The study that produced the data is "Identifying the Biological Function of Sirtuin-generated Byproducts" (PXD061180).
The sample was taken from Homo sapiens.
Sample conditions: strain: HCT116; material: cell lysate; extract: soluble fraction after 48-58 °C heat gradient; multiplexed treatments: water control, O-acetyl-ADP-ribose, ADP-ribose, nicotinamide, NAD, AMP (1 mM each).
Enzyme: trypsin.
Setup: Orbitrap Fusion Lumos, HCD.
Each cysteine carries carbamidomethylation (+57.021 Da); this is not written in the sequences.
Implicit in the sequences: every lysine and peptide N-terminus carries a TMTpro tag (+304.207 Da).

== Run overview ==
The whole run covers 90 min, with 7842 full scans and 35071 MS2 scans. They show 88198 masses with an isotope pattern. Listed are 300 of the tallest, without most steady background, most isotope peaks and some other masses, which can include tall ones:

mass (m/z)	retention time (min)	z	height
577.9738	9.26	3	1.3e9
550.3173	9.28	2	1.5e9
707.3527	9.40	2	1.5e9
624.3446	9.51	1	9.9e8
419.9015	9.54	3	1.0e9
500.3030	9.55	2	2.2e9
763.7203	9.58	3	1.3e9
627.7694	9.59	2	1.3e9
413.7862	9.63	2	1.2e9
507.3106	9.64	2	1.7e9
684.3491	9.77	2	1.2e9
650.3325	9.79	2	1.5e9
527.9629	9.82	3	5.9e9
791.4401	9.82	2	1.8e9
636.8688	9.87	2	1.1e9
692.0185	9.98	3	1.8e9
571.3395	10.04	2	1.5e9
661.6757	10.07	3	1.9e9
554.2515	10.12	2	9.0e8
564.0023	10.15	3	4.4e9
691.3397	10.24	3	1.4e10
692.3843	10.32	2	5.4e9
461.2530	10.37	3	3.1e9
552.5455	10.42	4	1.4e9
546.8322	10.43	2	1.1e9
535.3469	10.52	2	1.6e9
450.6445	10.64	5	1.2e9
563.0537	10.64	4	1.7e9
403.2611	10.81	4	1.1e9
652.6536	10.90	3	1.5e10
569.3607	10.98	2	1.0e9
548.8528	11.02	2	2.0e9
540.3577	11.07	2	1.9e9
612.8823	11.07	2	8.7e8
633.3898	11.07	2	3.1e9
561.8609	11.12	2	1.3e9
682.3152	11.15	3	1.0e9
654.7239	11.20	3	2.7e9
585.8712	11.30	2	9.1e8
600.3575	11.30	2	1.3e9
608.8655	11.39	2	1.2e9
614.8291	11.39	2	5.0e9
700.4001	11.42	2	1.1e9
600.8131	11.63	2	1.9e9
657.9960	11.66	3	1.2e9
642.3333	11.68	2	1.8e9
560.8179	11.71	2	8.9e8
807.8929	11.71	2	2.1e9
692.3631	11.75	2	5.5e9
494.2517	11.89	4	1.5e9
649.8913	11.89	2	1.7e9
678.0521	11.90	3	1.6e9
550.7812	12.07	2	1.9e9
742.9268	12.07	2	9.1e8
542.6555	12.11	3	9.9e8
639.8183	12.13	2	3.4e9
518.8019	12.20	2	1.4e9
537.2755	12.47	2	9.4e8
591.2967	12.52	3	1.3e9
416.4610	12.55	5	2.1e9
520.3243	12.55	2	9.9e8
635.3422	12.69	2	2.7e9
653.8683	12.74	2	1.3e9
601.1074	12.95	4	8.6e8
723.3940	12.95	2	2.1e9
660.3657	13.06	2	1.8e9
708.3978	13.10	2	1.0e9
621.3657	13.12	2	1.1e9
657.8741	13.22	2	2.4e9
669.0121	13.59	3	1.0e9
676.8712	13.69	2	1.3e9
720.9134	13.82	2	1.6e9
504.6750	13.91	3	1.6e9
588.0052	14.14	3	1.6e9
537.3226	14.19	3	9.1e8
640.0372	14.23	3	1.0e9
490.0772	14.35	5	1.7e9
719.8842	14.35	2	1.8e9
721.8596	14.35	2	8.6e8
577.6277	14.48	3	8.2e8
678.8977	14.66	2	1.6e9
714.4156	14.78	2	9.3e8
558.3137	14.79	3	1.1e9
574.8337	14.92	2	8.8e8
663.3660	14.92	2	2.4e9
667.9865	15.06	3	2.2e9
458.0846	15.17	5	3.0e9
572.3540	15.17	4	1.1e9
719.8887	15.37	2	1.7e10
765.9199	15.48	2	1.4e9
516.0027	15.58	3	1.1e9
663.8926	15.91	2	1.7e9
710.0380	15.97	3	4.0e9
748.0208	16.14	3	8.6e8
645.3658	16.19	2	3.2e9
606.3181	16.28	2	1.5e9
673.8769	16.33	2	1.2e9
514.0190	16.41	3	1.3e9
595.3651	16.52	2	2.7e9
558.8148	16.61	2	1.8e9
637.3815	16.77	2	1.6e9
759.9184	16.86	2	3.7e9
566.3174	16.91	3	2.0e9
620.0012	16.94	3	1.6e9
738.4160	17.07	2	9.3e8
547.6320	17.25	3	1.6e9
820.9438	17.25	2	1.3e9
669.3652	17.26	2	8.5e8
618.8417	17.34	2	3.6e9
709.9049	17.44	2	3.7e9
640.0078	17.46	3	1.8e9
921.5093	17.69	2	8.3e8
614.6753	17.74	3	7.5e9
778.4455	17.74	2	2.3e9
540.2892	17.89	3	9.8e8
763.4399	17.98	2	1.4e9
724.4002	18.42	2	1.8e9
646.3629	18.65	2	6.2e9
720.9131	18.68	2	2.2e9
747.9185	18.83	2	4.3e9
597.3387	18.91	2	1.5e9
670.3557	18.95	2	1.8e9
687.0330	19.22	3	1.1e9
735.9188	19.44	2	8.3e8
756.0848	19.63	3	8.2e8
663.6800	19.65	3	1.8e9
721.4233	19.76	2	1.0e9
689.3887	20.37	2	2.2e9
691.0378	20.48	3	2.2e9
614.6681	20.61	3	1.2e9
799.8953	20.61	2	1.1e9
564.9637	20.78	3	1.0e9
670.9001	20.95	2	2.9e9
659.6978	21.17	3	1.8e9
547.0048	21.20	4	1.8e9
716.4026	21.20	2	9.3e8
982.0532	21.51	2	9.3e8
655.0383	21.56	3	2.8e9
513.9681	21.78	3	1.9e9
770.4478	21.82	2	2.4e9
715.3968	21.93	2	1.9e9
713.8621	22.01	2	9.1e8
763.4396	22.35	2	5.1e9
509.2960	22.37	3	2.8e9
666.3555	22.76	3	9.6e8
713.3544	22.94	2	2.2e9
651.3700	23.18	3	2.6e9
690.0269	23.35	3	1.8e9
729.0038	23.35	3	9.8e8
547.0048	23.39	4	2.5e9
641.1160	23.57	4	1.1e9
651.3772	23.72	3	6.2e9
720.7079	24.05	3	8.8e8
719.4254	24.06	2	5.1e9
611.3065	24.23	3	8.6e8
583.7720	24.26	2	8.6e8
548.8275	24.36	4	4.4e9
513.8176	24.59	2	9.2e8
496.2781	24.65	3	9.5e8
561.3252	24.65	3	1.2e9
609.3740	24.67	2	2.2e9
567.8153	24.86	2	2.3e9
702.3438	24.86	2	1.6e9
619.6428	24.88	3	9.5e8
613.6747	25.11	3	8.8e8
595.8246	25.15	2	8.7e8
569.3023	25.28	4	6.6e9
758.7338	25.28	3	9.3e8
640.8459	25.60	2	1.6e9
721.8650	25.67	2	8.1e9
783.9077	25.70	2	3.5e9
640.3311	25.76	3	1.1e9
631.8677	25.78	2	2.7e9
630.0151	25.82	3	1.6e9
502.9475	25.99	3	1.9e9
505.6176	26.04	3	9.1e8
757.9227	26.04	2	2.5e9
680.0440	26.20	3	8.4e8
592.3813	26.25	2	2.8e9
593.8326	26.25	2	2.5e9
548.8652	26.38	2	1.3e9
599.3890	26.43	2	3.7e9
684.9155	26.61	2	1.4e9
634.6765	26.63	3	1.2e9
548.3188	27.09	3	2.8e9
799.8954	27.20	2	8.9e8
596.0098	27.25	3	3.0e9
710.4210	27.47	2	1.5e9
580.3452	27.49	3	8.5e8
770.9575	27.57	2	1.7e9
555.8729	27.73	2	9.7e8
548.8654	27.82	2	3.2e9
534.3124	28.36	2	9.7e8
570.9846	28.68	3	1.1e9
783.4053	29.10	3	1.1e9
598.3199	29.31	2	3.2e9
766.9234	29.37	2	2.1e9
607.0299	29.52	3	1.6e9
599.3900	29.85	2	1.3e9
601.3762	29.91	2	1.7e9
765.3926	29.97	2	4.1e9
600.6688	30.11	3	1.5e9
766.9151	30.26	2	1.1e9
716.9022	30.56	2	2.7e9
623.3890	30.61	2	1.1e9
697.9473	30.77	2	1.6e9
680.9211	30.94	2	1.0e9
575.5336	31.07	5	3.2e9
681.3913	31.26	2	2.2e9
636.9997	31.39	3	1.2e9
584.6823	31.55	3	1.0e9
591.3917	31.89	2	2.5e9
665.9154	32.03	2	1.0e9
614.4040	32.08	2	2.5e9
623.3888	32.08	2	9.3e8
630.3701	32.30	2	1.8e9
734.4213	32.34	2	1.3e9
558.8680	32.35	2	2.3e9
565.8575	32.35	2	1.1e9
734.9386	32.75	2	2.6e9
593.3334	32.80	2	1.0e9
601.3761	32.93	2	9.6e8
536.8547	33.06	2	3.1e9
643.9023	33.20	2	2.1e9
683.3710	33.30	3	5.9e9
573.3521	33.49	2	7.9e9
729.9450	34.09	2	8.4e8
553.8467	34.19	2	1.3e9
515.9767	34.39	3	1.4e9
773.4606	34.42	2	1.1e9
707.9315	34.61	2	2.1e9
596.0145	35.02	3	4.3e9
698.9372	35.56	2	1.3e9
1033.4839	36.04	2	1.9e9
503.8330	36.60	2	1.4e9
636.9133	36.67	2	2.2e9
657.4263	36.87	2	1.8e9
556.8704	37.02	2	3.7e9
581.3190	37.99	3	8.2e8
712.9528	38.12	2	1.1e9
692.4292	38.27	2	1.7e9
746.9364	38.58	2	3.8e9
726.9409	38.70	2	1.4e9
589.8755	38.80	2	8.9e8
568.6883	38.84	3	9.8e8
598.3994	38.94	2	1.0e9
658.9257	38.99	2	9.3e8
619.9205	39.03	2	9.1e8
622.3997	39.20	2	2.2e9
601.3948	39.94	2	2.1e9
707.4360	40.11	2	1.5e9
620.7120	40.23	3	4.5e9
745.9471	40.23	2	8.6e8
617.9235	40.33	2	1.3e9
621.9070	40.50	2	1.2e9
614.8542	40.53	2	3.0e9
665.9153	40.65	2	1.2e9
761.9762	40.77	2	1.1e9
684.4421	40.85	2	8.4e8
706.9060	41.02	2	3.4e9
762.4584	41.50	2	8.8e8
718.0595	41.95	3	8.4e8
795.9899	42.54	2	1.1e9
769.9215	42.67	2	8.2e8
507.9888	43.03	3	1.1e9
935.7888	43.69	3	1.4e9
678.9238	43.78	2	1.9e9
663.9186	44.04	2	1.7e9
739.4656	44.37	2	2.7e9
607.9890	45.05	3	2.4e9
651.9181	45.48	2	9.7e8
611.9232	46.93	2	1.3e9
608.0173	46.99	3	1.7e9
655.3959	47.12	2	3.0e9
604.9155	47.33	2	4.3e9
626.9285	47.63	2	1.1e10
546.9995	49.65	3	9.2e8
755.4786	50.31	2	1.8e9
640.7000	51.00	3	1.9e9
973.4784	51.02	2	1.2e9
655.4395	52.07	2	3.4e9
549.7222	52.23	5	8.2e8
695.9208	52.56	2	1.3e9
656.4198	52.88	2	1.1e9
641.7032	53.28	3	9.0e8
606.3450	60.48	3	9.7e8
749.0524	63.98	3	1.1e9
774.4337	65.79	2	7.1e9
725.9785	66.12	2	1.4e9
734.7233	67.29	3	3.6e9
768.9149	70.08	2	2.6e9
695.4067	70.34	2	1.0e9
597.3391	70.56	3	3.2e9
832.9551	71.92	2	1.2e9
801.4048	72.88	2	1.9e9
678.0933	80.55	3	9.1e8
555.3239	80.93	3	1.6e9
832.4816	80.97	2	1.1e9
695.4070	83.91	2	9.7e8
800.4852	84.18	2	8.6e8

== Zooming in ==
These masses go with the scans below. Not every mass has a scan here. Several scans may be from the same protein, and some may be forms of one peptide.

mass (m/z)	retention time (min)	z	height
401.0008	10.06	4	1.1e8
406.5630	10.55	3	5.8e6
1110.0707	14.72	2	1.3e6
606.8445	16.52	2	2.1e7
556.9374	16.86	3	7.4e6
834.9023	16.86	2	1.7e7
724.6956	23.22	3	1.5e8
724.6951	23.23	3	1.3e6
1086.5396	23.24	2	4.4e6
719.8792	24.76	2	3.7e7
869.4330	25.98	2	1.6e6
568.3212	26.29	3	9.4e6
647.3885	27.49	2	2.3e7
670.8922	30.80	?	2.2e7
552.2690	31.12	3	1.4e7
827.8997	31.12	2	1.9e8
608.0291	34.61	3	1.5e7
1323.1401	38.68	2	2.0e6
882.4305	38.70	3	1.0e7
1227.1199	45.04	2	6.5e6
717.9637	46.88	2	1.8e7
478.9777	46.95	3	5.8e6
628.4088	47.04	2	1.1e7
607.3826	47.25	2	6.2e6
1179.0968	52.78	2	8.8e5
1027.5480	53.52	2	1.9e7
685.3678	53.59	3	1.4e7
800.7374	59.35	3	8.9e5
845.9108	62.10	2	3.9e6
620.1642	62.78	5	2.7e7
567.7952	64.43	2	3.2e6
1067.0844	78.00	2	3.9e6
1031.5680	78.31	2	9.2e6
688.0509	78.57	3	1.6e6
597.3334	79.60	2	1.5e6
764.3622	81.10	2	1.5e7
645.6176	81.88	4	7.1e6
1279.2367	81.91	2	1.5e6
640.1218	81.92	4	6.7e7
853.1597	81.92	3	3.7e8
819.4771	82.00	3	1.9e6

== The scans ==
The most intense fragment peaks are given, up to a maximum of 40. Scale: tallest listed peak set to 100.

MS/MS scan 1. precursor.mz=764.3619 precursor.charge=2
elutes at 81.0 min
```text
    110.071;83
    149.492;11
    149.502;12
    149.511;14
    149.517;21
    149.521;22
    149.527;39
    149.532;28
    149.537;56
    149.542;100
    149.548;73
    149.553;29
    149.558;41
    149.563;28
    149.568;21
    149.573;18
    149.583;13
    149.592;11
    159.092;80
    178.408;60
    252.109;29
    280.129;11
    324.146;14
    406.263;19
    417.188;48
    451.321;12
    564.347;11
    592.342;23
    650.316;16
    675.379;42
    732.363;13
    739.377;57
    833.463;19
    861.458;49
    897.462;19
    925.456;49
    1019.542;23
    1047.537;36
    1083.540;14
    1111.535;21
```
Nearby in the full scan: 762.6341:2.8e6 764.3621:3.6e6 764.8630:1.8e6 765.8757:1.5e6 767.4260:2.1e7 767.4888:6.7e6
Peptide call: TWM[+15.9949]WWHNF, very high
Identified fragments: 110.071 (imm. H) | 159.092 (imm. W) | 280.129 (y2) | 406.263 (b1) | 417.188 (y3) | 564.347 (a2) | 592.342 (b2) | 675.379 (b3-CH4SO) | 732.363 (precursor-CH4SO++) | 739.377 (b3) | 861.458 (b4-CH4SO) | 897.462 (a4) | 925.456 (b4) | 1047.537 (b5-CH4SO) | 1083.540 (a5) | 1111.535 (b5)

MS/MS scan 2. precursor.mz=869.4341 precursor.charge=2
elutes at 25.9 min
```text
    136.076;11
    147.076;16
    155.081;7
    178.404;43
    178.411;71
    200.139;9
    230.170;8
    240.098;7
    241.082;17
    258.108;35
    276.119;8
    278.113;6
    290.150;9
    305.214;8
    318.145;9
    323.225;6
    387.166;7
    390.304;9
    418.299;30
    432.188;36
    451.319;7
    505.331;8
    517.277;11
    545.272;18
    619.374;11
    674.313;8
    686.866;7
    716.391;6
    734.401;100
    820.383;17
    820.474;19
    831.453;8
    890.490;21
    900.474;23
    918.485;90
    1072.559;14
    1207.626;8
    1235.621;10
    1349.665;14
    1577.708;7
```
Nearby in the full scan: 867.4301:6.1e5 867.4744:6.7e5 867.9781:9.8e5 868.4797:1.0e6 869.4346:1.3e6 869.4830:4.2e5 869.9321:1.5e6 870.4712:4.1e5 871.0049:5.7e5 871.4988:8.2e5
Peptide call: ISNDPSPGYNIEQ, very high
Identified fragments: 136.076 (imm. Y) | 147.076 (y1) | 155.081 (int. PG) | 258.108 (y2-H2O) | 276.119 (y2) | 278.113 (int. YN) | 305.214 (cleaved tag) | 318.145 (int. PGY) | 390.304 (a1) | 418.299 (b1) | 432.188 (int. PGYN) | 505.331 (b2) | 545.272 (int. PGYNI) | 619.374 (b3) | 674.313 (int. PGYNIE) | 716.391 (b4-H2O) | 734.401 (b4) | 820.383 (y7) | 831.453 (b5) | 890.490 (a6) | 900.474 (b6-H2O) | 918.485 (b6) | 1072.559 (b8) | 1207.626 (a9) | 1235.621 (b9) | 1349.665 (b10)

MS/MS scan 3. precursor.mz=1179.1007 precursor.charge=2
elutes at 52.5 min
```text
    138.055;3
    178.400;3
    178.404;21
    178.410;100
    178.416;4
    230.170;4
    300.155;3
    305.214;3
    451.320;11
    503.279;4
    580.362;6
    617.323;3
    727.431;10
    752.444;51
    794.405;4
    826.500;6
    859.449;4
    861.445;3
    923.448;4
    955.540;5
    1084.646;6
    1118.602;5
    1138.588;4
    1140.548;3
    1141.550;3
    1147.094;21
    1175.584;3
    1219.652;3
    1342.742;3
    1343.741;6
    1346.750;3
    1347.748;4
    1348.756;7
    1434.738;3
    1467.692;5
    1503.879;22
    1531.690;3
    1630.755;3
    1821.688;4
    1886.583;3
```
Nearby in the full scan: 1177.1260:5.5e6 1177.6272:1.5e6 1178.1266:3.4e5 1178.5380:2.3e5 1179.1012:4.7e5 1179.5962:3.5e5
Peptide call: M[+15.9949]DNLESQTYEVFEK, very high
Identified fragments: 305.214 (cleaved tag) | 451.320 (y1) | 503.279 (b2-CH4SO) | 580.362 (y2) | 617.323 (b3-CH4SO) | 727.431 (y3) | 794.405 (b4) | 826.500 (y4) | 859.449 (b5-CH4SO) | 923.448 (b5) | 955.540 (y5) | 1118.602 (y6) | 1147.094 (precursor-CH4SO++) | 1175.584 (b8-CH4SO) | 1219.652 (y7) | 1434.738 (y9) | 1467.692 (b10-CH4SO) | 1531.690 (b10) | 1630.755 (b11)

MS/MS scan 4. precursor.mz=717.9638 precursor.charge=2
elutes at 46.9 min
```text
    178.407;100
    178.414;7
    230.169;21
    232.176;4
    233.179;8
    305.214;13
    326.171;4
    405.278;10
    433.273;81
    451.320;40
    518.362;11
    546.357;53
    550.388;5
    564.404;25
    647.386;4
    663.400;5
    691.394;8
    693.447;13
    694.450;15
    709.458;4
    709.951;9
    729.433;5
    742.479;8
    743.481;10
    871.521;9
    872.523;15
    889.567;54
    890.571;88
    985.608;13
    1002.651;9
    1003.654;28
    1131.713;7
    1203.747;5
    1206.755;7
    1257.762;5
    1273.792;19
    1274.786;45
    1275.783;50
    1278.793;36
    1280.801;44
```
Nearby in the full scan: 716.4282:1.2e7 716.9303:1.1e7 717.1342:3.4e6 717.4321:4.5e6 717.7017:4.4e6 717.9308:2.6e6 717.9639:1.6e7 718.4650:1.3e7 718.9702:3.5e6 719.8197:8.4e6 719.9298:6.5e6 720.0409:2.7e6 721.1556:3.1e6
Peptide call: QLPVELK, very high
Identified fragments: 305.214 (cleaved tag) | 326.171 (int. PVE) | 405.278 (a1) | 433.273 (b1) | 451.320 (y1) | 518.362 (a2) | 546.357 (b2) | 564.404 (y2) | 693.447 (y3) | 742.479 (b4) | 871.521 (b5) | 889.567 (y5) | 1002.651 (y6)

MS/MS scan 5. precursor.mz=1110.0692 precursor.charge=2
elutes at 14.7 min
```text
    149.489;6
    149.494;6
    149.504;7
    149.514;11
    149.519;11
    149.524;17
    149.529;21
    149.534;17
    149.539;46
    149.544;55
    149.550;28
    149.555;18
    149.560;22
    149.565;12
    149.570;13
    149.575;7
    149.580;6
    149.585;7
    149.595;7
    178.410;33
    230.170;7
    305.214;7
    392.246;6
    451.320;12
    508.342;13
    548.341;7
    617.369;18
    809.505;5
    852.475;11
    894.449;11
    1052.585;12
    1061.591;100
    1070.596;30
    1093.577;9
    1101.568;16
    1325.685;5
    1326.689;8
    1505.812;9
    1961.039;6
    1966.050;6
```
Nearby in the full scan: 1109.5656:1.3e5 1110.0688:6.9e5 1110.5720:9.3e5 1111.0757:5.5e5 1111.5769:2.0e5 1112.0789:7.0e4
Peptide call: SGVGSSDGNSEESTLGK, high
Identified fragments: 305.214 (cleaved tag) | 392.246 (b1) | 451.320 (y1) | 508.342 (y2) | 548.341 (b3) | 809.505 (y5) | 894.449 (b7) | 1325.685 (y10) | 1326.689 (y10 isotope)

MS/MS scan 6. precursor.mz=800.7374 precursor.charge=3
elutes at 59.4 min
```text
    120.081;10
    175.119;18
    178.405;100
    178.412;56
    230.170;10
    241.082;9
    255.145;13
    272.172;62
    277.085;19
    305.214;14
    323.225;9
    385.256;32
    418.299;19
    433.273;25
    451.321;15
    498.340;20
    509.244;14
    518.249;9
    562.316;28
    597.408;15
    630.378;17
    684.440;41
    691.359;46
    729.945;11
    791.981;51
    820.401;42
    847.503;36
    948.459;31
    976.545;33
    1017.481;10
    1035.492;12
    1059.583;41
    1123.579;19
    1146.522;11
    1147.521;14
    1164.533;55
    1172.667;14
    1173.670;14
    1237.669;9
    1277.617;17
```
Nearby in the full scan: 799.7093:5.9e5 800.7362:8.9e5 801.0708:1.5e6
Peptide call: QEEEQSEIM[+15.9949]EYSVLLPR, very high
Identified fragments: 175.119 (y1) | 255.145 (y2-NH3) | 272.172 (y2) | 277.085 (int. M[+15.9949]E) | 305.214 (cleaved tag) | 385.256 (y3) | 433.273 (b1) | 498.340 (y4) | 562.316 (b2) | 597.408 (y5) | 684.440 (y6) | 691.359 (b3) | 820.401 (b4) | 847.503 (y7) | 948.459 (b5) | 976.545 (y8) | 1017.481 (b6-H2O) | 1035.492 (b6) | 1059.583 (y9-CH4SO) | 1123.579 (y9) | 1146.522 (b7-H2O) | 1147.521 (b7-H2O isotope) | 1164.533 (b7) | 1172.667 (y10-CH4SO) | 1173.670 (y10-CH4SO isotope) | 1277.617 (b8)

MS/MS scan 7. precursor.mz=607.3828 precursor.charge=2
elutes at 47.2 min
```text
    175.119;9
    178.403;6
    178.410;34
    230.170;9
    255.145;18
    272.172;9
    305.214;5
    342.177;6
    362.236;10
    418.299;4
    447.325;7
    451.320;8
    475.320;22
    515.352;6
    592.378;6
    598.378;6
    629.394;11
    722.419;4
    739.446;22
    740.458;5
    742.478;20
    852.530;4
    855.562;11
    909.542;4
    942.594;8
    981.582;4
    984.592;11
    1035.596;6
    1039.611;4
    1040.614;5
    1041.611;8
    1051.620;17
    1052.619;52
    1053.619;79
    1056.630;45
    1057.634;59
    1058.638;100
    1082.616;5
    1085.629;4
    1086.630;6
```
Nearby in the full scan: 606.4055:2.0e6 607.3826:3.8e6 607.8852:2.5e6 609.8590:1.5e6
Peptide call: GLPGLLSPR, very high
Identified fragments: 175.119 (y1) | 255.145 (y2-NH3) | 272.172 (y2) | 305.214 (cleaved tag) | 342.177 (y3-NH3) | 362.236 (b1) | 447.325 (a2) | 475.320 (b2) | 598.378 (precursor-H2O++) | 629.394 (b4) | 722.419 (y7-NH3) | 739.446 (y7) | 742.478 (b5) | 852.530 (y8) | 855.562 (b6) | 942.594 (b7)

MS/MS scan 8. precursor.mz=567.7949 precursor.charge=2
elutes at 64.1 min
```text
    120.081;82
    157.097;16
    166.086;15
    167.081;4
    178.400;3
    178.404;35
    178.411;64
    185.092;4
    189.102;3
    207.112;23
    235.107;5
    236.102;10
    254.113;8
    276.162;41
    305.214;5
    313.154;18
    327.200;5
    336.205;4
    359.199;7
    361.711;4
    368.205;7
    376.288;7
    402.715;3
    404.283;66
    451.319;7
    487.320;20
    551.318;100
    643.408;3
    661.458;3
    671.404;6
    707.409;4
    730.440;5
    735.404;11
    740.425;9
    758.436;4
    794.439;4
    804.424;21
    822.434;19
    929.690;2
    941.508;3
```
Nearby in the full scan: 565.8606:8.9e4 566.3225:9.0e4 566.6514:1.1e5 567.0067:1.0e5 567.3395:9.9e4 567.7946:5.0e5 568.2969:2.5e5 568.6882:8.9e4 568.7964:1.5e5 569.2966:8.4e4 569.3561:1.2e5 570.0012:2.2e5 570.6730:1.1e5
Peptide call: VM[+15.9949]PSSFF, very high
Identified fragments: 120.081 (imm. F) | 157.097 (int. PS-CO) | 166.086 (y1) | 167.081 (int. PS-H2O) | 185.092 (int. PS) | 207.112 (int. SF-CO) | 235.107 (int. SF) | 305.214 (cleaved tag) | 313.154 (y2) | 376.288 (a1) | 404.283 (b1) | 487.320 (b2-CH4SO) | 551.318 (b2) | 671.404 (b4-CH4SO) | 707.409 (a4) | 735.404 (b4) | 758.436 (b5-CH4SO) | 794.439 (a5) | 804.424 (b5-H2O) | 822.434 (b5)

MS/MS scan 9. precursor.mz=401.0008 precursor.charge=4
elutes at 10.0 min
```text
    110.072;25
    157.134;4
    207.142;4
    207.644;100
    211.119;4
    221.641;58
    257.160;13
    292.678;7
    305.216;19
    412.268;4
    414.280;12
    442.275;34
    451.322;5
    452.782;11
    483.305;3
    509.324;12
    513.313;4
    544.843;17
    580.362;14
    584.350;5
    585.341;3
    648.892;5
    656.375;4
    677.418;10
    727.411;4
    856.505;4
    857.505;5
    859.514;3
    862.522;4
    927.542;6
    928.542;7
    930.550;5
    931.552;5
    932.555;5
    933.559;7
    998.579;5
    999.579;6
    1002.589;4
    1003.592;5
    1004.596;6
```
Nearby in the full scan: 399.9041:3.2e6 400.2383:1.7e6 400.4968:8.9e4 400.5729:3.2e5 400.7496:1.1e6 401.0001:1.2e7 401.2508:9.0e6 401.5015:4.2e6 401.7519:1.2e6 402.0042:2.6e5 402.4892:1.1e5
Peptide call: HAAIARPEK, very high
Identified fragments: 110.072 (imm. H) | 221.641 (b1++) | 257.160 (b2++) | 292.678 (b3++) | 305.216 (cleaved tag) | 412.268 (int. AIAR) | 414.280 (a1) | 442.275 (b1) | 451.322 (y1) | 452.782 (y5++) | 509.324 (y6++) | 513.313 (b2) | 544.843 (y7++) | 580.362 (y2) | 584.350 (b3) | 677.418 (y3) | 1004.596 (b7-NH3)

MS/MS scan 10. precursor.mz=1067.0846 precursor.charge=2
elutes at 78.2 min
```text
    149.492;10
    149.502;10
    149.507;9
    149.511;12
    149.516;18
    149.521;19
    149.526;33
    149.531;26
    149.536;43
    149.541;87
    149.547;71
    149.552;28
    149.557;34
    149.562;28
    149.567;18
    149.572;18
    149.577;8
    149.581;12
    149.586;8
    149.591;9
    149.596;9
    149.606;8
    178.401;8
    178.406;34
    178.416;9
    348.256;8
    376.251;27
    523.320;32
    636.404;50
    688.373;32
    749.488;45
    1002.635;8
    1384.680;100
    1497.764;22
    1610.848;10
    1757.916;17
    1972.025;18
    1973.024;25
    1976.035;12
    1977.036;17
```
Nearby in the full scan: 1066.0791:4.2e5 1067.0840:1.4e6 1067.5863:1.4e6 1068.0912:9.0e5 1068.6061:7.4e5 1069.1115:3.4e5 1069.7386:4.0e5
Peptide call: AFLLPLNQEDNTNLAR, high
Identified fragments: 348.256 (a1) | 376.251 (b1) | 523.320 (b2) | 636.404 (b3) | 688.373 (y6) | 749.488 (b4) | 1384.680 (y12) | 1497.764 (y13) | 1610.848 (y14) | 1757.916 (y15)

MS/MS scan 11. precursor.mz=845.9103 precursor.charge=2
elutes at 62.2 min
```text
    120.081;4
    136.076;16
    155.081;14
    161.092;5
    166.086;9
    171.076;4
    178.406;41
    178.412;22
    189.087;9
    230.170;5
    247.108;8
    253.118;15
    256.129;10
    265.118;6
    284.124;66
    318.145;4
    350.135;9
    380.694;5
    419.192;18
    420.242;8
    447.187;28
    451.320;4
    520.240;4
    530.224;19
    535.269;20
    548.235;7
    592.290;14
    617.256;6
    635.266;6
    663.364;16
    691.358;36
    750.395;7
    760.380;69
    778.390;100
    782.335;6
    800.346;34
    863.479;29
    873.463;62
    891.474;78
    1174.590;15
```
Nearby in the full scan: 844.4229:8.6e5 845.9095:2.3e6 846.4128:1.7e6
Peptide call: DDGVSIPGEYTSF, very high
Identified fragments: 120.081 (imm. F) | 136.076 (imm. Y) | 155.081 (int. PG) | 161.092 (int. TS-CO) | 166.086 (y1) | 171.076 (int. TS-H2O) | 189.087 (int. TS) | 247.108 (int. YT-H2O) | 253.118 (y2) | 265.118 (int. YT) | 284.124 (int. PGE) | 350.135 (int. GEY) | 420.242 (b1) | 447.187 (int. PGEY) | 535.269 (b2) | 548.235 (int. PGEYT) | 592.290 (b3) | 635.266 (int. PGEYTS) | 663.364 (a4) | 691.358 (b4) | 750.395 (a5) | 760.380 (b5-H2O) | 778.390 (b5) | 782.335 (y7-H2O) | 800.346 (y7) | 863.479 (a6) | 873.463 (b6-H2O) | 891.474 (b6) | 1174.590 (b9)

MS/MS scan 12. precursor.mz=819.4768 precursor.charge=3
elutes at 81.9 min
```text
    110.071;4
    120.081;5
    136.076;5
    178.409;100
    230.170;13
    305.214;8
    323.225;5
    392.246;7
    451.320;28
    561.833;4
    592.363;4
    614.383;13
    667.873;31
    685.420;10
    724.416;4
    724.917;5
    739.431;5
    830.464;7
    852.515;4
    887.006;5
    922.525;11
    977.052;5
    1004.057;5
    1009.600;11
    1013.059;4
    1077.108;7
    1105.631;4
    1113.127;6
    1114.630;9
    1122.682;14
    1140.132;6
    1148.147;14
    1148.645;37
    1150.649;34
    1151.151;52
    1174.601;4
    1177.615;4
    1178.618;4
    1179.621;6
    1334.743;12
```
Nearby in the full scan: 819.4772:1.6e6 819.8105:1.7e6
Peptide call: SLSFLNRPDLPNLAYK, very high
Identified fragments: 120.081 (imm. F) | 136.076 (imm. Y) | 305.214 (cleaved tag) | 392.246 (b1) | 451.320 (y1) | 561.833 (b7++) | 592.363 (b3) | 614.383 (y2) | 667.873 (b9++) | 685.420 (y3) | 724.416 (b10++) | 724.917 (b10++ isotope) | 739.431 (b4) | 852.515 (b5) | 1009.600 (y6) | 1105.631 (b7-NH3) | 1122.682 (y7) | 1334.743 (b9)

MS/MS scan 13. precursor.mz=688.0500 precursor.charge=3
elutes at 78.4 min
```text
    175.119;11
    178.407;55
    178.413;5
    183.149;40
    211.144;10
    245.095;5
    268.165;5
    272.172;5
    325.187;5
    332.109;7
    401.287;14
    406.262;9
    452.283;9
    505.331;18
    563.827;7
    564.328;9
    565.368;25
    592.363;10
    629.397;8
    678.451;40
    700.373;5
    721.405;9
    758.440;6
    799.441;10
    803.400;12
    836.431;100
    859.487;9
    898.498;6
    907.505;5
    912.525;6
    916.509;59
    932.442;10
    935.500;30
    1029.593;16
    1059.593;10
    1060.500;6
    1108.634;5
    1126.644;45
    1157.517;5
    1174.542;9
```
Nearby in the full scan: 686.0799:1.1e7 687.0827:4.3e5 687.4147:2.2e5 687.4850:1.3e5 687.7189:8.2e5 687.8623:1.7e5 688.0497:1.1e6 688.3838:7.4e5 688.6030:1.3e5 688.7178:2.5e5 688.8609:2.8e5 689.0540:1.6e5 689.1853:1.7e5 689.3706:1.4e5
Relative to scan 10, the neutral mass is about 71.03 Da lighter. Moved by the same mass: that scan's b2 to 452.283 (b1 here), b3 to 565.368 (b2 here), b4 to 678.451 (b3 here).
Peptide call: FLLPLNQEDNTNLAR, very high
Identified fragments: 175.119 (y1) | 452.283 (b1) | 565.368 (b2) | 678.451 (b3) | 803.400 (y7) | 932.442 (y8) | 1060.500 (y9) | 1157.517 (y10-NH3) | 1174.542 (y10)

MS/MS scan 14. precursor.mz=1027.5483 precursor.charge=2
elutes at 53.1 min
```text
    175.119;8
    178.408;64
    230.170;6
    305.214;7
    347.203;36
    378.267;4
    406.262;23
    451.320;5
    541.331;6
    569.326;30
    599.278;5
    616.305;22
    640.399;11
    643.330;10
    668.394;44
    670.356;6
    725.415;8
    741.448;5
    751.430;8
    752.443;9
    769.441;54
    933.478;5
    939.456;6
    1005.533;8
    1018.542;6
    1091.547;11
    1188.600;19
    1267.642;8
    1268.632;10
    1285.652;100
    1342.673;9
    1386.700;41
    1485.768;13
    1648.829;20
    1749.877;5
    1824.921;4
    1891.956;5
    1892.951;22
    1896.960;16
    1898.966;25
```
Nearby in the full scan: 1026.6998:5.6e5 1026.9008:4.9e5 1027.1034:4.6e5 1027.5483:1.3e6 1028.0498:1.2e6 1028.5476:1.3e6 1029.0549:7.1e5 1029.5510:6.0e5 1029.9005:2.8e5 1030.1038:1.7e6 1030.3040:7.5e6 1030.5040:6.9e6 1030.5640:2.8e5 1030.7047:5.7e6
Peptide call: TYVTPPGTGFLPGDTAR, very high
Identified fragments: 175.119 (y1) | 305.214 (cleaved tag) | 347.203 (y3) | 378.267 (a1) | 406.262 (b1) | 541.331 (a2) | 569.326 (b2) | 599.278 (y6-NH3) | 616.305 (y6) | 640.399 (a3) | 643.330 (y13++) | 668.394 (b3) | 741.448 (a4) | 751.430 (b4-H2O) | 769.441 (b4) | 933.478 (y9) | 1018.542 (precursor-H2O++) | 1091.547 (y11) | 1188.600 (y12) | 1267.642 (y13-H2O) | 1268.632 (y13-NH3) | 1285.652 (y13) | 1386.700 (y14) | 1485.768 (y15) | 1648.829 (y16)

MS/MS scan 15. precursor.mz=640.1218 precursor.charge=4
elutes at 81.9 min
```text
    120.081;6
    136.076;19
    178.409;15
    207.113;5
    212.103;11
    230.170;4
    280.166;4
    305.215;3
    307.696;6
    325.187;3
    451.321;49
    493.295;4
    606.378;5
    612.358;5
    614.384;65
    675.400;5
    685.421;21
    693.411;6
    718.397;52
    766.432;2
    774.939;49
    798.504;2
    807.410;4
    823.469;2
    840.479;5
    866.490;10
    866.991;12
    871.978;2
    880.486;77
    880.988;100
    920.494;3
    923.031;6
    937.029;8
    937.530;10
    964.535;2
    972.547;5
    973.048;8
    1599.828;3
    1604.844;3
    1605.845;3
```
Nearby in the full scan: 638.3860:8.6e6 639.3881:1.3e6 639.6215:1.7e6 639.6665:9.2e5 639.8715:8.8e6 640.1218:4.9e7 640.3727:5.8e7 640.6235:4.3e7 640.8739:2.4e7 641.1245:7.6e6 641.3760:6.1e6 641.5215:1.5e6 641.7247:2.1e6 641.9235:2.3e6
Against scan 12, this peptide measures about 101.05 Da heavier. Recurring here: that scan's y1, y2 and y3. Moved by the same mass, divided by the ion's charge: scan 12's b1 to 493.295 (b2 here), b3 to 693.411 (b4 here), b4 to 840.479 (b5 here), b7++ to 612.358 (b8++ here), b9++ to 718.397 (b10++ here).
Peptide call: TSLSFLNRPDLPNLAYK, very high
Identified fragments: 120.081 (imm. F) | 136.076 (imm. Y) | 212.103 (int. PN) | 305.215 (cleaved tag) | 307.696 (y2++) | 325.187 (int. LPN) | 451.321 (y1) | 493.295 (b2) | 606.378 (b3) | 612.358 (b8++) | 614.384 (y2) | 675.400 (b4-H2O) | 685.421 (y3) | 693.411 (b4) | 718.397 (b10++) | 766.432 (b11-NH3++) | 774.939 (b11++) | 798.504 (y4) | 823.469 (b12++) | 840.479 (b5) | 871.978 (b13-NH3++) | 880.486 (b13++) | 880.988 (b13++ isotope) | 937.029 (b14++) | 937.530 (b14++ isotope) | 972.547 (b15++) | 973.048 (b15++ isotope)

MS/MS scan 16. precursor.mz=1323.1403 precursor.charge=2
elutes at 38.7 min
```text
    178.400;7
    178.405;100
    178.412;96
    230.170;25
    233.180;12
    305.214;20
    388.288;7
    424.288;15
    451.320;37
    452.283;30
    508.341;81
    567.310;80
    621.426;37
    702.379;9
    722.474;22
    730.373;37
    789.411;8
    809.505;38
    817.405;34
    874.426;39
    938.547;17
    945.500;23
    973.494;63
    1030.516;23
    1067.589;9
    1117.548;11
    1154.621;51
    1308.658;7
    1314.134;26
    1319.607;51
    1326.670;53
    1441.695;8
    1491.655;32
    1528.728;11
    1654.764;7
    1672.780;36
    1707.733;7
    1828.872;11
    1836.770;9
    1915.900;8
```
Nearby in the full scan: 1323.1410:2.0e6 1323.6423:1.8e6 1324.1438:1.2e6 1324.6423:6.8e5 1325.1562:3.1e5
Compared with scan 5, the neutral mass is about 426.14 Da heavier. The peaks in common include that scan's y1, y2 and y5.
Peptide call: FDYSGVGSSDGN[+0.9840]SEESTLGK, very high
Identified fragments: 305.214 (cleaved tag) | 424.288 (a1) | 451.320 (y1) | 452.283 (b1) | 508.341 (y2) | 567.310 (b2) | 621.426 (y3) | 702.379 (a3) | 722.474 (y4) | 730.373 (b3) | 789.411 (a4) | 809.505 (y5) | 817.405 (b4) | 874.426 (b5) | 938.547 (y6) | 945.500 (a6) | 973.494 (b6) | 1030.516 (b7) | 1067.589 (y7) | 1117.548 (b8) | 1154.621 (y8) | 1308.658 (y10-H2O) | 1314.134 (precursor-H2O++) | 1319.607 (b10) | 1326.670 (y10) | 1441.695 (y11) | 1491.655 (b12) | 1528.728 (y12) | 1654.764 (y14-H2O) | 1672.780 (y14) | 1707.733 (b14) | 1828.872 (y16) | 1836.770 (b15) | 1915.900 (y17)

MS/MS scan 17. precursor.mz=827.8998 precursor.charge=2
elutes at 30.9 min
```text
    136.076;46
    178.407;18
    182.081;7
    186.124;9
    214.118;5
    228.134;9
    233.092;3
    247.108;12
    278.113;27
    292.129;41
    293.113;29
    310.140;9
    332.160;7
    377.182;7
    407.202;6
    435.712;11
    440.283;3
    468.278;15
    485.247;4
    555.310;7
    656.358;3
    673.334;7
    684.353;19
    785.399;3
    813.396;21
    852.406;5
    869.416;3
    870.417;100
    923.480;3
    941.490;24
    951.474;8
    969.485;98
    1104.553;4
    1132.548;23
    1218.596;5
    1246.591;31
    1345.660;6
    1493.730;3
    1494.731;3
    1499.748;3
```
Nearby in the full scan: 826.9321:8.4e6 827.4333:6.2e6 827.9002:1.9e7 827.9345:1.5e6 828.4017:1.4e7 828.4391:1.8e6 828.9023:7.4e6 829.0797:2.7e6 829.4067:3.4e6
Peptide call: YSEEGVYNVQY, very high
Identified fragments: 136.076 (imm. Y) | 182.081 (y1) | 186.124 (int. NV-CO) | 214.118 (int. NV) | 228.134 (int. VQ) | 278.113 (int. YN) | 292.129 (y2-H2O) | 293.113 (y2-NH3) | 310.140 (y2) | 377.182 (int. VYN) | 440.283 (a1) | 468.278 (b1) | 555.310 (b2) | 656.358 (a3) | 684.353 (b3) | 785.399 (a4) | 813.396 (b4) | 852.406 (b5-H2O) | 870.417 (b5) | 941.490 (a6) | 951.474 (b6-H2O) | 969.485 (b6) | 1104.553 (a7) | 1132.548 (b7) | 1218.596 (a8) | 1246.591 (b8) | 1345.660 (b9)

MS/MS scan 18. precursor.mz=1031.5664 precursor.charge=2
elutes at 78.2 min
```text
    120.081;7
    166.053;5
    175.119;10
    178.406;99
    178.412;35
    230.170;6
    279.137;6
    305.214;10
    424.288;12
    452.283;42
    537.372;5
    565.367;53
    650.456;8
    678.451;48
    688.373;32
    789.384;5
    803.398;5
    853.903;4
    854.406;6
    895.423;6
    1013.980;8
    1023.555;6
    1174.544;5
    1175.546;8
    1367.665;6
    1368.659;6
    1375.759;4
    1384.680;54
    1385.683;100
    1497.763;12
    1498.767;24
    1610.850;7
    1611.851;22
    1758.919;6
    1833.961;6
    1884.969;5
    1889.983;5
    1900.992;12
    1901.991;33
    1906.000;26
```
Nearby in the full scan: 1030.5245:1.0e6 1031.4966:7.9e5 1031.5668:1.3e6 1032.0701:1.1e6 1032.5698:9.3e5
Same neutral mass as scan 13, at another charge and at about the same time. Recurring here: that scan's b1, b2, b3, y1, y7 and y10.
Peptide call: FLLPLNQEDNTNLAR, very high
Identified fragments: 120.081 (imm. F) | 175.119 (y1) | 305.214 (cleaved tag) | 424.288 (a1) | 452.283 (b1) | 537.372 (a2) | 565.367 (b2) | 650.456 (a3) | 678.451 (b3) | 688.373 (y6) | 803.398 (y7) | 1174.544 (y10) | 1367.665 (y12-NH3) | 1368.659 (y12-NH3 isotope) | 1384.680 (y12) | 1497.763 (y13) | 1610.850 (y14)

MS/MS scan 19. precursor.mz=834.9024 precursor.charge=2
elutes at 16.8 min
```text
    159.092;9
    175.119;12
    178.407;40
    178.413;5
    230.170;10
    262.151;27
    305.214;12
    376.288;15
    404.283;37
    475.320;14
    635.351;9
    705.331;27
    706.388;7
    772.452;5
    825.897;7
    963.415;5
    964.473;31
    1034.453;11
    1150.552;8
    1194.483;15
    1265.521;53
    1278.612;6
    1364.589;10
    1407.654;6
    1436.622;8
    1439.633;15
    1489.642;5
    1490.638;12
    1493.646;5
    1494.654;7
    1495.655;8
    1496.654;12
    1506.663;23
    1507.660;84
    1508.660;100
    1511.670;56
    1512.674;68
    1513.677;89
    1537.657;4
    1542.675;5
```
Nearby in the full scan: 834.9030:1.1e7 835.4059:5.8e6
Peptide call: VACAEEWQESR, very high
Identified fragments: 159.092 (imm. W) | 175.119 (y1) | 262.151 (y2) | 305.214 (cleaved tag) | 376.288 (a1) | 404.283 (b1) | 475.320 (b2) | 635.351 (b3) | 705.331 (y5) | 706.388 (b4) | 825.897 (precursor-H2O++) | 963.415 (y7) | 964.473 (b6) | 1034.453 (y8) | 1150.552 (b7) | 1194.483 (y9) | 1265.521 (y10) | 1278.612 (b8) | 1407.654 (b9)

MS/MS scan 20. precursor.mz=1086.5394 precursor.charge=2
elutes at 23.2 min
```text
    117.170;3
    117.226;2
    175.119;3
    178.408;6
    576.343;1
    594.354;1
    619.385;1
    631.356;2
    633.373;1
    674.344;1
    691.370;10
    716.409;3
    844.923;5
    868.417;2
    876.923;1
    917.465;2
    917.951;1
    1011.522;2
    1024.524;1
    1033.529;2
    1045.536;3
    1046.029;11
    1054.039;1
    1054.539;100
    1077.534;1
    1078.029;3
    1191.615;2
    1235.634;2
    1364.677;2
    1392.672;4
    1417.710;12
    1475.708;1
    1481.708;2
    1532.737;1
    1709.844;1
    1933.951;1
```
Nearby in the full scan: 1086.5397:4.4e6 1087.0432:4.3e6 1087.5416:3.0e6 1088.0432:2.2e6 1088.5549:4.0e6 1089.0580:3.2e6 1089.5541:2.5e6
Peptide call: DRDPEAQFEM[+15.9949]PYVVR, very high
Identified fragments: 175.119 (y1) | 576.343 (b2) | 633.373 (y5) | 674.344 (b3-NH3) | 691.370 (b3) | 716.409 (y6-CH4SO) | 844.923 (y14-CH4SO++) | 868.417 (y14-NH3++) | 876.923 (y14++) | 917.465 (b5) | 1054.539 (precursor-CH4SO++) | 1077.534 (precursor-H2O++) | 1078.029 (precursor-NH3++) | 1191.615 (y10-CH4SO) | 1364.677 (a9) | 1392.672 (b9) | 1417.710 (y12-CH4SO) | 1475.708 (b10-CH4SO) | 1481.708 (y12) | 1532.737 (y13-CH4SO) | 1933.951 (b14-CH4SO)

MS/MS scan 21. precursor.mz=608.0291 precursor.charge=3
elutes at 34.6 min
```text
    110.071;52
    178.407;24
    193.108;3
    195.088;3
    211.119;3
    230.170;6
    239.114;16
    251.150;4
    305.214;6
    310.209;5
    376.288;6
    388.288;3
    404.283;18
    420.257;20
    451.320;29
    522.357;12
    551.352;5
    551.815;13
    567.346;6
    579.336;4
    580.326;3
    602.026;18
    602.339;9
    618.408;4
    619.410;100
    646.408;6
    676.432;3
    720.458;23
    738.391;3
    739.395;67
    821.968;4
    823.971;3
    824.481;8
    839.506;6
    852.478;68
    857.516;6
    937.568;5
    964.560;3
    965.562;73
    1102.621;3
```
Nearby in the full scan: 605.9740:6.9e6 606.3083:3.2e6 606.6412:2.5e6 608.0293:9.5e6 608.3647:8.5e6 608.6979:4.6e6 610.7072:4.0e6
Peptide call: VYGDIIHTPAK, very high
Identified fragments: 110.071 (imm. H) | 211.119 (int. HT-CO) | 239.114 (int. HT) | 251.150 (int. IH) | 305.214 (cleaved tag) | 310.209 (y3++) | 376.288 (a1) | 404.283 (b1) | 420.257 (y5-H2O++) | 451.320 (y1) | 522.357 (y2) | 551.815 (b7++) | 567.346 (b2) | 602.026 (precursor-H2O+++) | 602.339 (b8++) | 619.410 (y3) | 720.458 (y4) | 739.395 (b4) | 824.481 (a5) | 839.506 (y5-H2O) | 852.478 (b5) | 857.516 (y5) | 937.568 (a6) | 965.562 (b6) | 1102.621 (b7)

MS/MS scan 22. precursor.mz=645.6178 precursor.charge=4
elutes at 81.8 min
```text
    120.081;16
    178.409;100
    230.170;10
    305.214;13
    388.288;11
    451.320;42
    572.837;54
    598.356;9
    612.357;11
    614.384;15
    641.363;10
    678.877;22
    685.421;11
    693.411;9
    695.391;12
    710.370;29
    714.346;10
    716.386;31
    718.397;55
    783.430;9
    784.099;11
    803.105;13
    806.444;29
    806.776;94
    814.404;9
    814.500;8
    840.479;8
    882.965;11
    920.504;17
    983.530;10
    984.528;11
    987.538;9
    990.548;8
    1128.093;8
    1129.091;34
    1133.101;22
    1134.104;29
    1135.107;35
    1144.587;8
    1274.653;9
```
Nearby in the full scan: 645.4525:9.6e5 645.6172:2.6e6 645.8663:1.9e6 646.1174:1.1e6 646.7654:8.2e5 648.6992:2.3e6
Peptide call: no reliable match

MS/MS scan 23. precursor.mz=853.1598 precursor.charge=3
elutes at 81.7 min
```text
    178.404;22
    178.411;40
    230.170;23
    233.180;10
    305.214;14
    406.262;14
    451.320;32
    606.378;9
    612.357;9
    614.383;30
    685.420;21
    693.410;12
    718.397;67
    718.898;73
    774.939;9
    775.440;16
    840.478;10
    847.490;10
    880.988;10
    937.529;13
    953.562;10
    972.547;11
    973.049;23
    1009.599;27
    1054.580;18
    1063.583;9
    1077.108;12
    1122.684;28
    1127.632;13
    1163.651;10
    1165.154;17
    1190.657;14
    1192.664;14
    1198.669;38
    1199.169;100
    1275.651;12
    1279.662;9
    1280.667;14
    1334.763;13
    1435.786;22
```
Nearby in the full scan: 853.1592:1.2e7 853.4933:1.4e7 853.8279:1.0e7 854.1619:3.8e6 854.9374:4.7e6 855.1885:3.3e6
The same neutral mass as scan 15, in a different charge state and at about the same time. Shared peaks include that scan's b5, b8++, b10++, b11++, b15++, y1, y2 and y3.
Peptide call: TSLSFLNRPDLPNLAYK, very high
Identified fragments: 305.214 (cleaved tag) | 406.262 (b1) | 451.320 (y1) | 606.378 (b3) | 612.357 (b8++) | 614.383 (y2) | 685.420 (y3) | 693.410 (b4) | 718.397 (b10++) | 718.898 (b10++ isotope) | 774.939 (b11++) | 775.440 (b11++ isotope) | 840.478 (b5) | 847.490 (precursor-NH3+++) | 953.562 (b6) | 972.547 (b15++) | 973.049 (b15++ isotope) | 1009.599 (y6) | 1122.684 (y7) | 1334.763 (y9) | 1435.786 (b10)

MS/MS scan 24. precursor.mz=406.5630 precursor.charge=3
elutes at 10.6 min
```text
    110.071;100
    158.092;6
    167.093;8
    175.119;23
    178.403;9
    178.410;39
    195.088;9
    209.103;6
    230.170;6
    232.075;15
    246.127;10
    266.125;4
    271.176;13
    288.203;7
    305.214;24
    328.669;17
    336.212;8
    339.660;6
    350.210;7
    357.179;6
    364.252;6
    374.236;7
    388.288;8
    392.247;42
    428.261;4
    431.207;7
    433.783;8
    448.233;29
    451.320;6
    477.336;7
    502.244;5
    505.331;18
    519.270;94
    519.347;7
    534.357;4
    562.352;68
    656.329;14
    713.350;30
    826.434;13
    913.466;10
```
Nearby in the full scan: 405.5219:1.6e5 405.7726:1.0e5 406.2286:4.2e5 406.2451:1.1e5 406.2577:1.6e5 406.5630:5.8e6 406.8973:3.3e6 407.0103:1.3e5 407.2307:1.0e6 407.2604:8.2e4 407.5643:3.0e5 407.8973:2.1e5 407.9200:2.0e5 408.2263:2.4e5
Peptide call: SLGHACIR, very high
Identified fragments: 110.071 (imm. H) | 158.092 (y1-NH3) | 167.093 (int. GH-CO) | 175.119 (y1) | 195.088 (int. GH) | 209.103 (int. HA) | 232.075 (int. AC) | 266.125 (int. GHA) | 271.176 (y2-NH3) | 288.203 (y2) | 305.214 (cleaved tag) | 328.669 (y5++) | 350.210 (b4++) | 357.179 (y6++) | 364.252 (a1) | 392.247 (b1) | 431.207 (y3-NH3) | 448.233 (y3) | 477.336 (a2) | 502.244 (y4-NH3) | 505.331 (b2) | 519.270 (y4) | 534.357 (a3) | 562.352 (b3) | 656.329 (y5) | 713.350 (y6) | 826.434 (y7)

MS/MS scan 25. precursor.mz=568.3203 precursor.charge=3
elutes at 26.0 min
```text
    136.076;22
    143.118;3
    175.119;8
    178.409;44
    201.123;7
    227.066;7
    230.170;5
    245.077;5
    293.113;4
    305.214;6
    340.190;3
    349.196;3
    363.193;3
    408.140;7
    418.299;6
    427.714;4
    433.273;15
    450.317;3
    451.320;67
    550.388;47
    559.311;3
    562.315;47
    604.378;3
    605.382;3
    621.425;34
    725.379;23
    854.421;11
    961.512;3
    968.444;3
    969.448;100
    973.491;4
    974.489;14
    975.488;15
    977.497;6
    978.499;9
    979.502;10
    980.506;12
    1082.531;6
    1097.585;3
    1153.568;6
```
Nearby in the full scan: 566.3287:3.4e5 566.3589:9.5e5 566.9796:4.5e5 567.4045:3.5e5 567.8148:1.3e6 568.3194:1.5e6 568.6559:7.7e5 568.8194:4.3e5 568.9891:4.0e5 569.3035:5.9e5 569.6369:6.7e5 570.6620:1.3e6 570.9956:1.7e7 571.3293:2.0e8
Peptide call: QEYEDIAVK, very high
Identified fragments: 136.076 (imm. Y) | 227.066 (int. ED-H2O) | 245.077 (int. ED) | 293.113 (int. EY) | 305.214 (cleaved tag) | 408.140 (int. YED) | 433.273 (b1) | 451.320 (y1) | 550.388 (y2) | 562.315 (b2) | 621.425 (y3) | 725.379 (b3) | 854.421 (b4) | 969.448 (b5) | 1082.531 (b6) | 1153.568 (b7)

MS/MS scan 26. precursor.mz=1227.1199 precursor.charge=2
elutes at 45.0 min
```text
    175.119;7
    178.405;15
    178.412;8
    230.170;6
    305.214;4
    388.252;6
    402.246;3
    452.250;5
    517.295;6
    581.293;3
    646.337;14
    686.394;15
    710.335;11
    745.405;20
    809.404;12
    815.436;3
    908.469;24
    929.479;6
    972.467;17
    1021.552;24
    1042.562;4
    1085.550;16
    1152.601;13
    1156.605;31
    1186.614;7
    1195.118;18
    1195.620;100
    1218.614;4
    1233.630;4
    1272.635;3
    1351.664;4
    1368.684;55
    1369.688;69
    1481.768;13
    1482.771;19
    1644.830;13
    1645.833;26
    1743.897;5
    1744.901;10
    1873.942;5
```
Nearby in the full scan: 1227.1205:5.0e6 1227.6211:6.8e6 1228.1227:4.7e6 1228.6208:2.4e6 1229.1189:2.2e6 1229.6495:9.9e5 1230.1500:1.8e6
Peptide call: M[+15.9949]EEVYLPDNINEGQVQVR, very high
Identified fragments: 175.119 (y1) | 305.214 (cleaved tag) | 402.246 (y3) | 452.250 (b1) | 517.295 (b2-CH4SO) | 581.293 (b2) | 646.337 (b3-CH4SO) | 686.394 (y6) | 710.335 (b3) | 745.405 (b4-CH4SO) | 809.404 (b4) | 815.436 (y7) | 908.469 (b5-CH4SO) | 929.479 (y8) | 972.467 (b5) | 1021.552 (b6-CH4SO) | 1042.562 (y9) | 1085.550 (b6) | 1156.605 (y10) | 1195.118 (precursor-CH4SO++) | 1218.614 (precursor-NH3++) | 1233.630 (b8-CH4SO) | 1351.664 (y12-NH3) | 1368.684 (y12) | 1369.688 (y12 isotope) | 1481.768 (y13) | 1482.771 (y13 isotope) | 1644.830 (y14) | 1645.833 (y14 isotope) | 1743.897 (y15) | 1744.901 (y15 isotope)

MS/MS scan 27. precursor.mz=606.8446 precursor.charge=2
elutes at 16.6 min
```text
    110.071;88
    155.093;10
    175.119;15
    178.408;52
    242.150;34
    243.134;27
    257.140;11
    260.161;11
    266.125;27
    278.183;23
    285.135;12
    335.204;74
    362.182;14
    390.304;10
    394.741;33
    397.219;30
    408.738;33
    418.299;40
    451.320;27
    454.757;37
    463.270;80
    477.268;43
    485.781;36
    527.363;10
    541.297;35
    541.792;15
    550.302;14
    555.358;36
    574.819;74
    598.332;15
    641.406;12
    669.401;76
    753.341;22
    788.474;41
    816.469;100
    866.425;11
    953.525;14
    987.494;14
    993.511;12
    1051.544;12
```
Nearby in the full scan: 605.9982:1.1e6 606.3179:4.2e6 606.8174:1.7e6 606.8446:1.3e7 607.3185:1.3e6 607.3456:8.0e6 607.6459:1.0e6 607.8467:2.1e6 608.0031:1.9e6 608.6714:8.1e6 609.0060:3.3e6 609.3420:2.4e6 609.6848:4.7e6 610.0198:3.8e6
Peptide call: LHNFHQL, very high
Identified fragments: 110.071 (imm. H) | 242.150 (y2-H2O) | 243.134 (y2-NH3) | 257.140 (int. FH-CO) | 260.161 (y2) | 266.125 (int. HQ) | 285.135 (int. FH) | 390.304 (a1) | 397.219 (y3) | 408.738 (b4++) | 418.299 (b1) | 477.268 (b5++) | 527.363 (a2) | 541.297 (b6++) | 555.358 (b2) | 598.332 (precursor-NH3++) | 641.406 (a3) | 669.401 (b3) | 788.474 (a4) | 816.469 (b4) | 953.525 (b5)

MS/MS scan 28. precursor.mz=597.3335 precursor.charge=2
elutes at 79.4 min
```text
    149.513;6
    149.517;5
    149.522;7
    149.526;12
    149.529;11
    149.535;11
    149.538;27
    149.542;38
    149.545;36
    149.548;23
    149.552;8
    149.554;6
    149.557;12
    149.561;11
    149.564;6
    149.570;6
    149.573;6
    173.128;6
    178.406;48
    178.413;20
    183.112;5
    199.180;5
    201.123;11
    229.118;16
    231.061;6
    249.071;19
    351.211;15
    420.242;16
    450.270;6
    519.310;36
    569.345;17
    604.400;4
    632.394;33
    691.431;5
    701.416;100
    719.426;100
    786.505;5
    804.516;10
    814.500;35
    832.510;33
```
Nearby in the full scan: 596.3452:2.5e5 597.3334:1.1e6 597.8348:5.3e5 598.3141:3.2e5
Peptide call: DVLSIIDD, very high
Identified fragments: 173.128 (int. LS-CO) | 183.112 (int. LS-H2O) | 201.123 (int. LS) | 229.118 (int. ID) | 231.061 (y2-H2O) | 249.071 (y2) | 420.242 (b1) | 519.310 (b2) | 604.400 (a3) | 632.394 (b3) | 691.431 (a4) | 701.416 (b4-H2O) | 719.426 (b4) | 804.516 (a5) | 814.500 (b5-H2O) | 832.510 (b5)

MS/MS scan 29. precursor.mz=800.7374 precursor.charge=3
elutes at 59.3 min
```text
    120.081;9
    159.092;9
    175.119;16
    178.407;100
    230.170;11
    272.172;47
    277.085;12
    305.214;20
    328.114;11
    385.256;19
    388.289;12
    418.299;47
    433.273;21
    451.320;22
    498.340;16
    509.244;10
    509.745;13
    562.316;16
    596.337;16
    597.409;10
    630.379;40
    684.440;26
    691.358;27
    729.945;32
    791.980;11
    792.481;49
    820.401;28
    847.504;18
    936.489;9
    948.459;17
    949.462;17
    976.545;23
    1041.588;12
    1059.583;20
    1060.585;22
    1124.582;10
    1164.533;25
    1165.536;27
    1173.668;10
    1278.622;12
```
The same precursor as scan 6 and at about the same time. The peaks in common include that scan's y1, y2, y3, y4, y5, y6, y7 and y8.
Peptide call: QEEEQSEIM[+15.9949]EYSVLLPR, very high
Identified fragments: 175.119 (y1) | 272.172 (y2) | 305.214 (cleaved tag) | 385.256 (y3) | 433.273 (b1) | 498.340 (y4) | 562.316 (b2) | 597.409 (y5) | 684.440 (y6) | 691.358 (b3) | 820.401 (b4) | 847.504 (y7) | 948.459 (b5) | 949.462 (b5 isotope) | 976.545 (y8) | 1059.583 (y9-CH4SO) | 1060.585 (y9-CH4SO isotope) | 1164.533 (b7) | 1165.536 (b7 isotope)

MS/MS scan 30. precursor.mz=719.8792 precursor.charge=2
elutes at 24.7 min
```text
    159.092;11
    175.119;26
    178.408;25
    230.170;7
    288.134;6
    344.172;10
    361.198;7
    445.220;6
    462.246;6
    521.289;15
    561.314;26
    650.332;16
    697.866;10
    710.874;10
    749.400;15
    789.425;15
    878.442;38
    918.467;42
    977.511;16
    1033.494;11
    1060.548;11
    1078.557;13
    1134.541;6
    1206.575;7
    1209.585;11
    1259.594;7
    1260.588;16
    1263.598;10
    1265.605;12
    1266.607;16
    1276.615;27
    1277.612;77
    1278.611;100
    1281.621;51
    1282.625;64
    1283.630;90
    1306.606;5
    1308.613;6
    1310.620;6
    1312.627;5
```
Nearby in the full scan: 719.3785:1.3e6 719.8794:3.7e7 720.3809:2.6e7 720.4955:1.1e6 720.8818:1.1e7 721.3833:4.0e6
Peptide call: TDEVEVTWR, very high
Identified fragments: 159.092 (imm. W) | 175.119 (y1) | 344.172 (y2-NH3) | 361.198 (y2) | 445.220 (y3-NH3) | 462.246 (y3) | 521.289 (b2) | 561.314 (y4) | 650.332 (b3) | 710.874 (precursor-H2O++) | 749.400 (b4) | 789.425 (y6) | 878.442 (b5) | 918.467 (y7) | 977.511 (b6) | 1033.494 (y8) | 1060.548 (b7-H2O) | 1078.557 (b7)

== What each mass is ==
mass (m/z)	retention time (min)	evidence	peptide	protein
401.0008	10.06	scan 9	HAAIARPEK	ABHD10
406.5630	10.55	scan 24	SLGHACIR	ABHD10
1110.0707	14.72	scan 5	SGVGSSDGNSEESTLGK	ABHD10
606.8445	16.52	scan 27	LHNFHQL	PRMT5
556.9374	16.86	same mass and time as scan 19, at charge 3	VACAEEWQESR	TIPRL
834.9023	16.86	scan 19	VACAEEWQESR	TIPRL
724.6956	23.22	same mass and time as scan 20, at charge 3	DRDPEAQFEM[+15.9949]PYVVR	PRMT5
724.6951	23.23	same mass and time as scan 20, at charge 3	DRDPEAQFEM[+15.9949]PYVVR	PRMT5
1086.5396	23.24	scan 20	DRDPEAQFEM[+15.9949]PYVVR	PRMT5
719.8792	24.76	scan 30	TDEVEVTWR	OSGEP
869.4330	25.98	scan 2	ISNDPSPGYNIEQ	OSGEP
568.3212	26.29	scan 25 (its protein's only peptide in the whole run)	QEYEDIAVK	OGT (rests on one peptide)
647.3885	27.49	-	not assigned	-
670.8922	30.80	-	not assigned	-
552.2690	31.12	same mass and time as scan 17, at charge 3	YSEEGVYNVQY	ABHD10
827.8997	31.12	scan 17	YSEEGVYNVQY	ABHD10
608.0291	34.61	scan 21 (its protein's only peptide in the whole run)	VYGDIIHTPAK	ALDH5A1 (rests on one peptide)
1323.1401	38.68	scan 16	FDYSGVGSSDGN[+0.9840]SEESTLGK	ABHD10
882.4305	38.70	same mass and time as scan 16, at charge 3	FDYSGVGSSDGN[+0.9840]SEESTLGK	ABHD10
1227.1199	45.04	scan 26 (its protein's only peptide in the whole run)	M[+15.9949]EEVYLPDNINEGQVQVR	PTGR2 (rests on one peptide)
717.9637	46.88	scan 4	QLPVELK	ABHD10
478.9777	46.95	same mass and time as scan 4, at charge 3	QLPVELK	ABHD10
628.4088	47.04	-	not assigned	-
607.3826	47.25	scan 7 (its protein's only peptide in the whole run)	GLPGLLSPR	HPS6 (rests on one peptide)
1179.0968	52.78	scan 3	M[+15.9949]DNLESQTYEVFEK	PRMT5
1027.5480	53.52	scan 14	TYVTPPGTGFLPGDTAR	OSGEP
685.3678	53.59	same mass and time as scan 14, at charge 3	TYVTPPGTGFLPGDTAR	OSGEP
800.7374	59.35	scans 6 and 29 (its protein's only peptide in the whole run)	QEEEQSEIM[+15.9949]EYSVLLPR	ADGRG1 (rests on one peptide)
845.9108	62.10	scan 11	DDGVSIPGEYTSF	PRMT5
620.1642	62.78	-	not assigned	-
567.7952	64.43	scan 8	VM[+15.9949]PSSFF	TIPRL
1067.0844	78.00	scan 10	AFLLPLNQEDNTNLAR	PRMT5
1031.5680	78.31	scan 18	FLLPLNQEDNTNLAR	PRMT5
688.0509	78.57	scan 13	FLLPLNQEDNTNLAR	PRMT5
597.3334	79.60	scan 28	DVLSIIDD	ABHD10
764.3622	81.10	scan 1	TWM[+15.9949]WWHNF	PRMT5
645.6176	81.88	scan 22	not assigned	-
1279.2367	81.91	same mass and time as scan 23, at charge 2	TSLSFLNRPDLPNLAYK	ABHD10
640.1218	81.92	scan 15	TSLSFLNRPDLPNLAYK	ABHD10
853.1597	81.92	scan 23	TSLSFLNRPDLPNLAYK	ABHD10
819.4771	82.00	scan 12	SLSFLNRPDLPNLAYK	ABHD10

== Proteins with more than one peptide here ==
- Scans 1, 3, 10, 11, 13, 18, 20 and 27: 7 peptides of Protein arginine N-methyltransferase 5 (PRMT5, O14744). These scans cover residues 121-136, 185-192, 316-329, 459-471 and 491-512 of its 637 residues.
- Scans 2, 14 and 30: 3 peptides of tRNA N6-adenosine threonylcarbamoyltransferase (OSGEP, Q9NPF4). These scans cover residues 31-47, 170-182 and 326-334 of its 335 residues.
- Scans 4, 5, 9, 12, 15, 16, 17, 23, 24 and 28: 9 peptides of Palmitoyl-protein thioesterase ABHD10, mitochondrial (ABHD10, Q9NUJ1). These scans cover residues 53-69, 102-129, 133-140, 160-168, 188-194 and 209-219 of its 306 residues.
- Scans 8 and 19: 2 peptides of TIP41-like protein (TIPRL, O75663). These scans cover residues 85-95 and 174-180 of its 272 residues.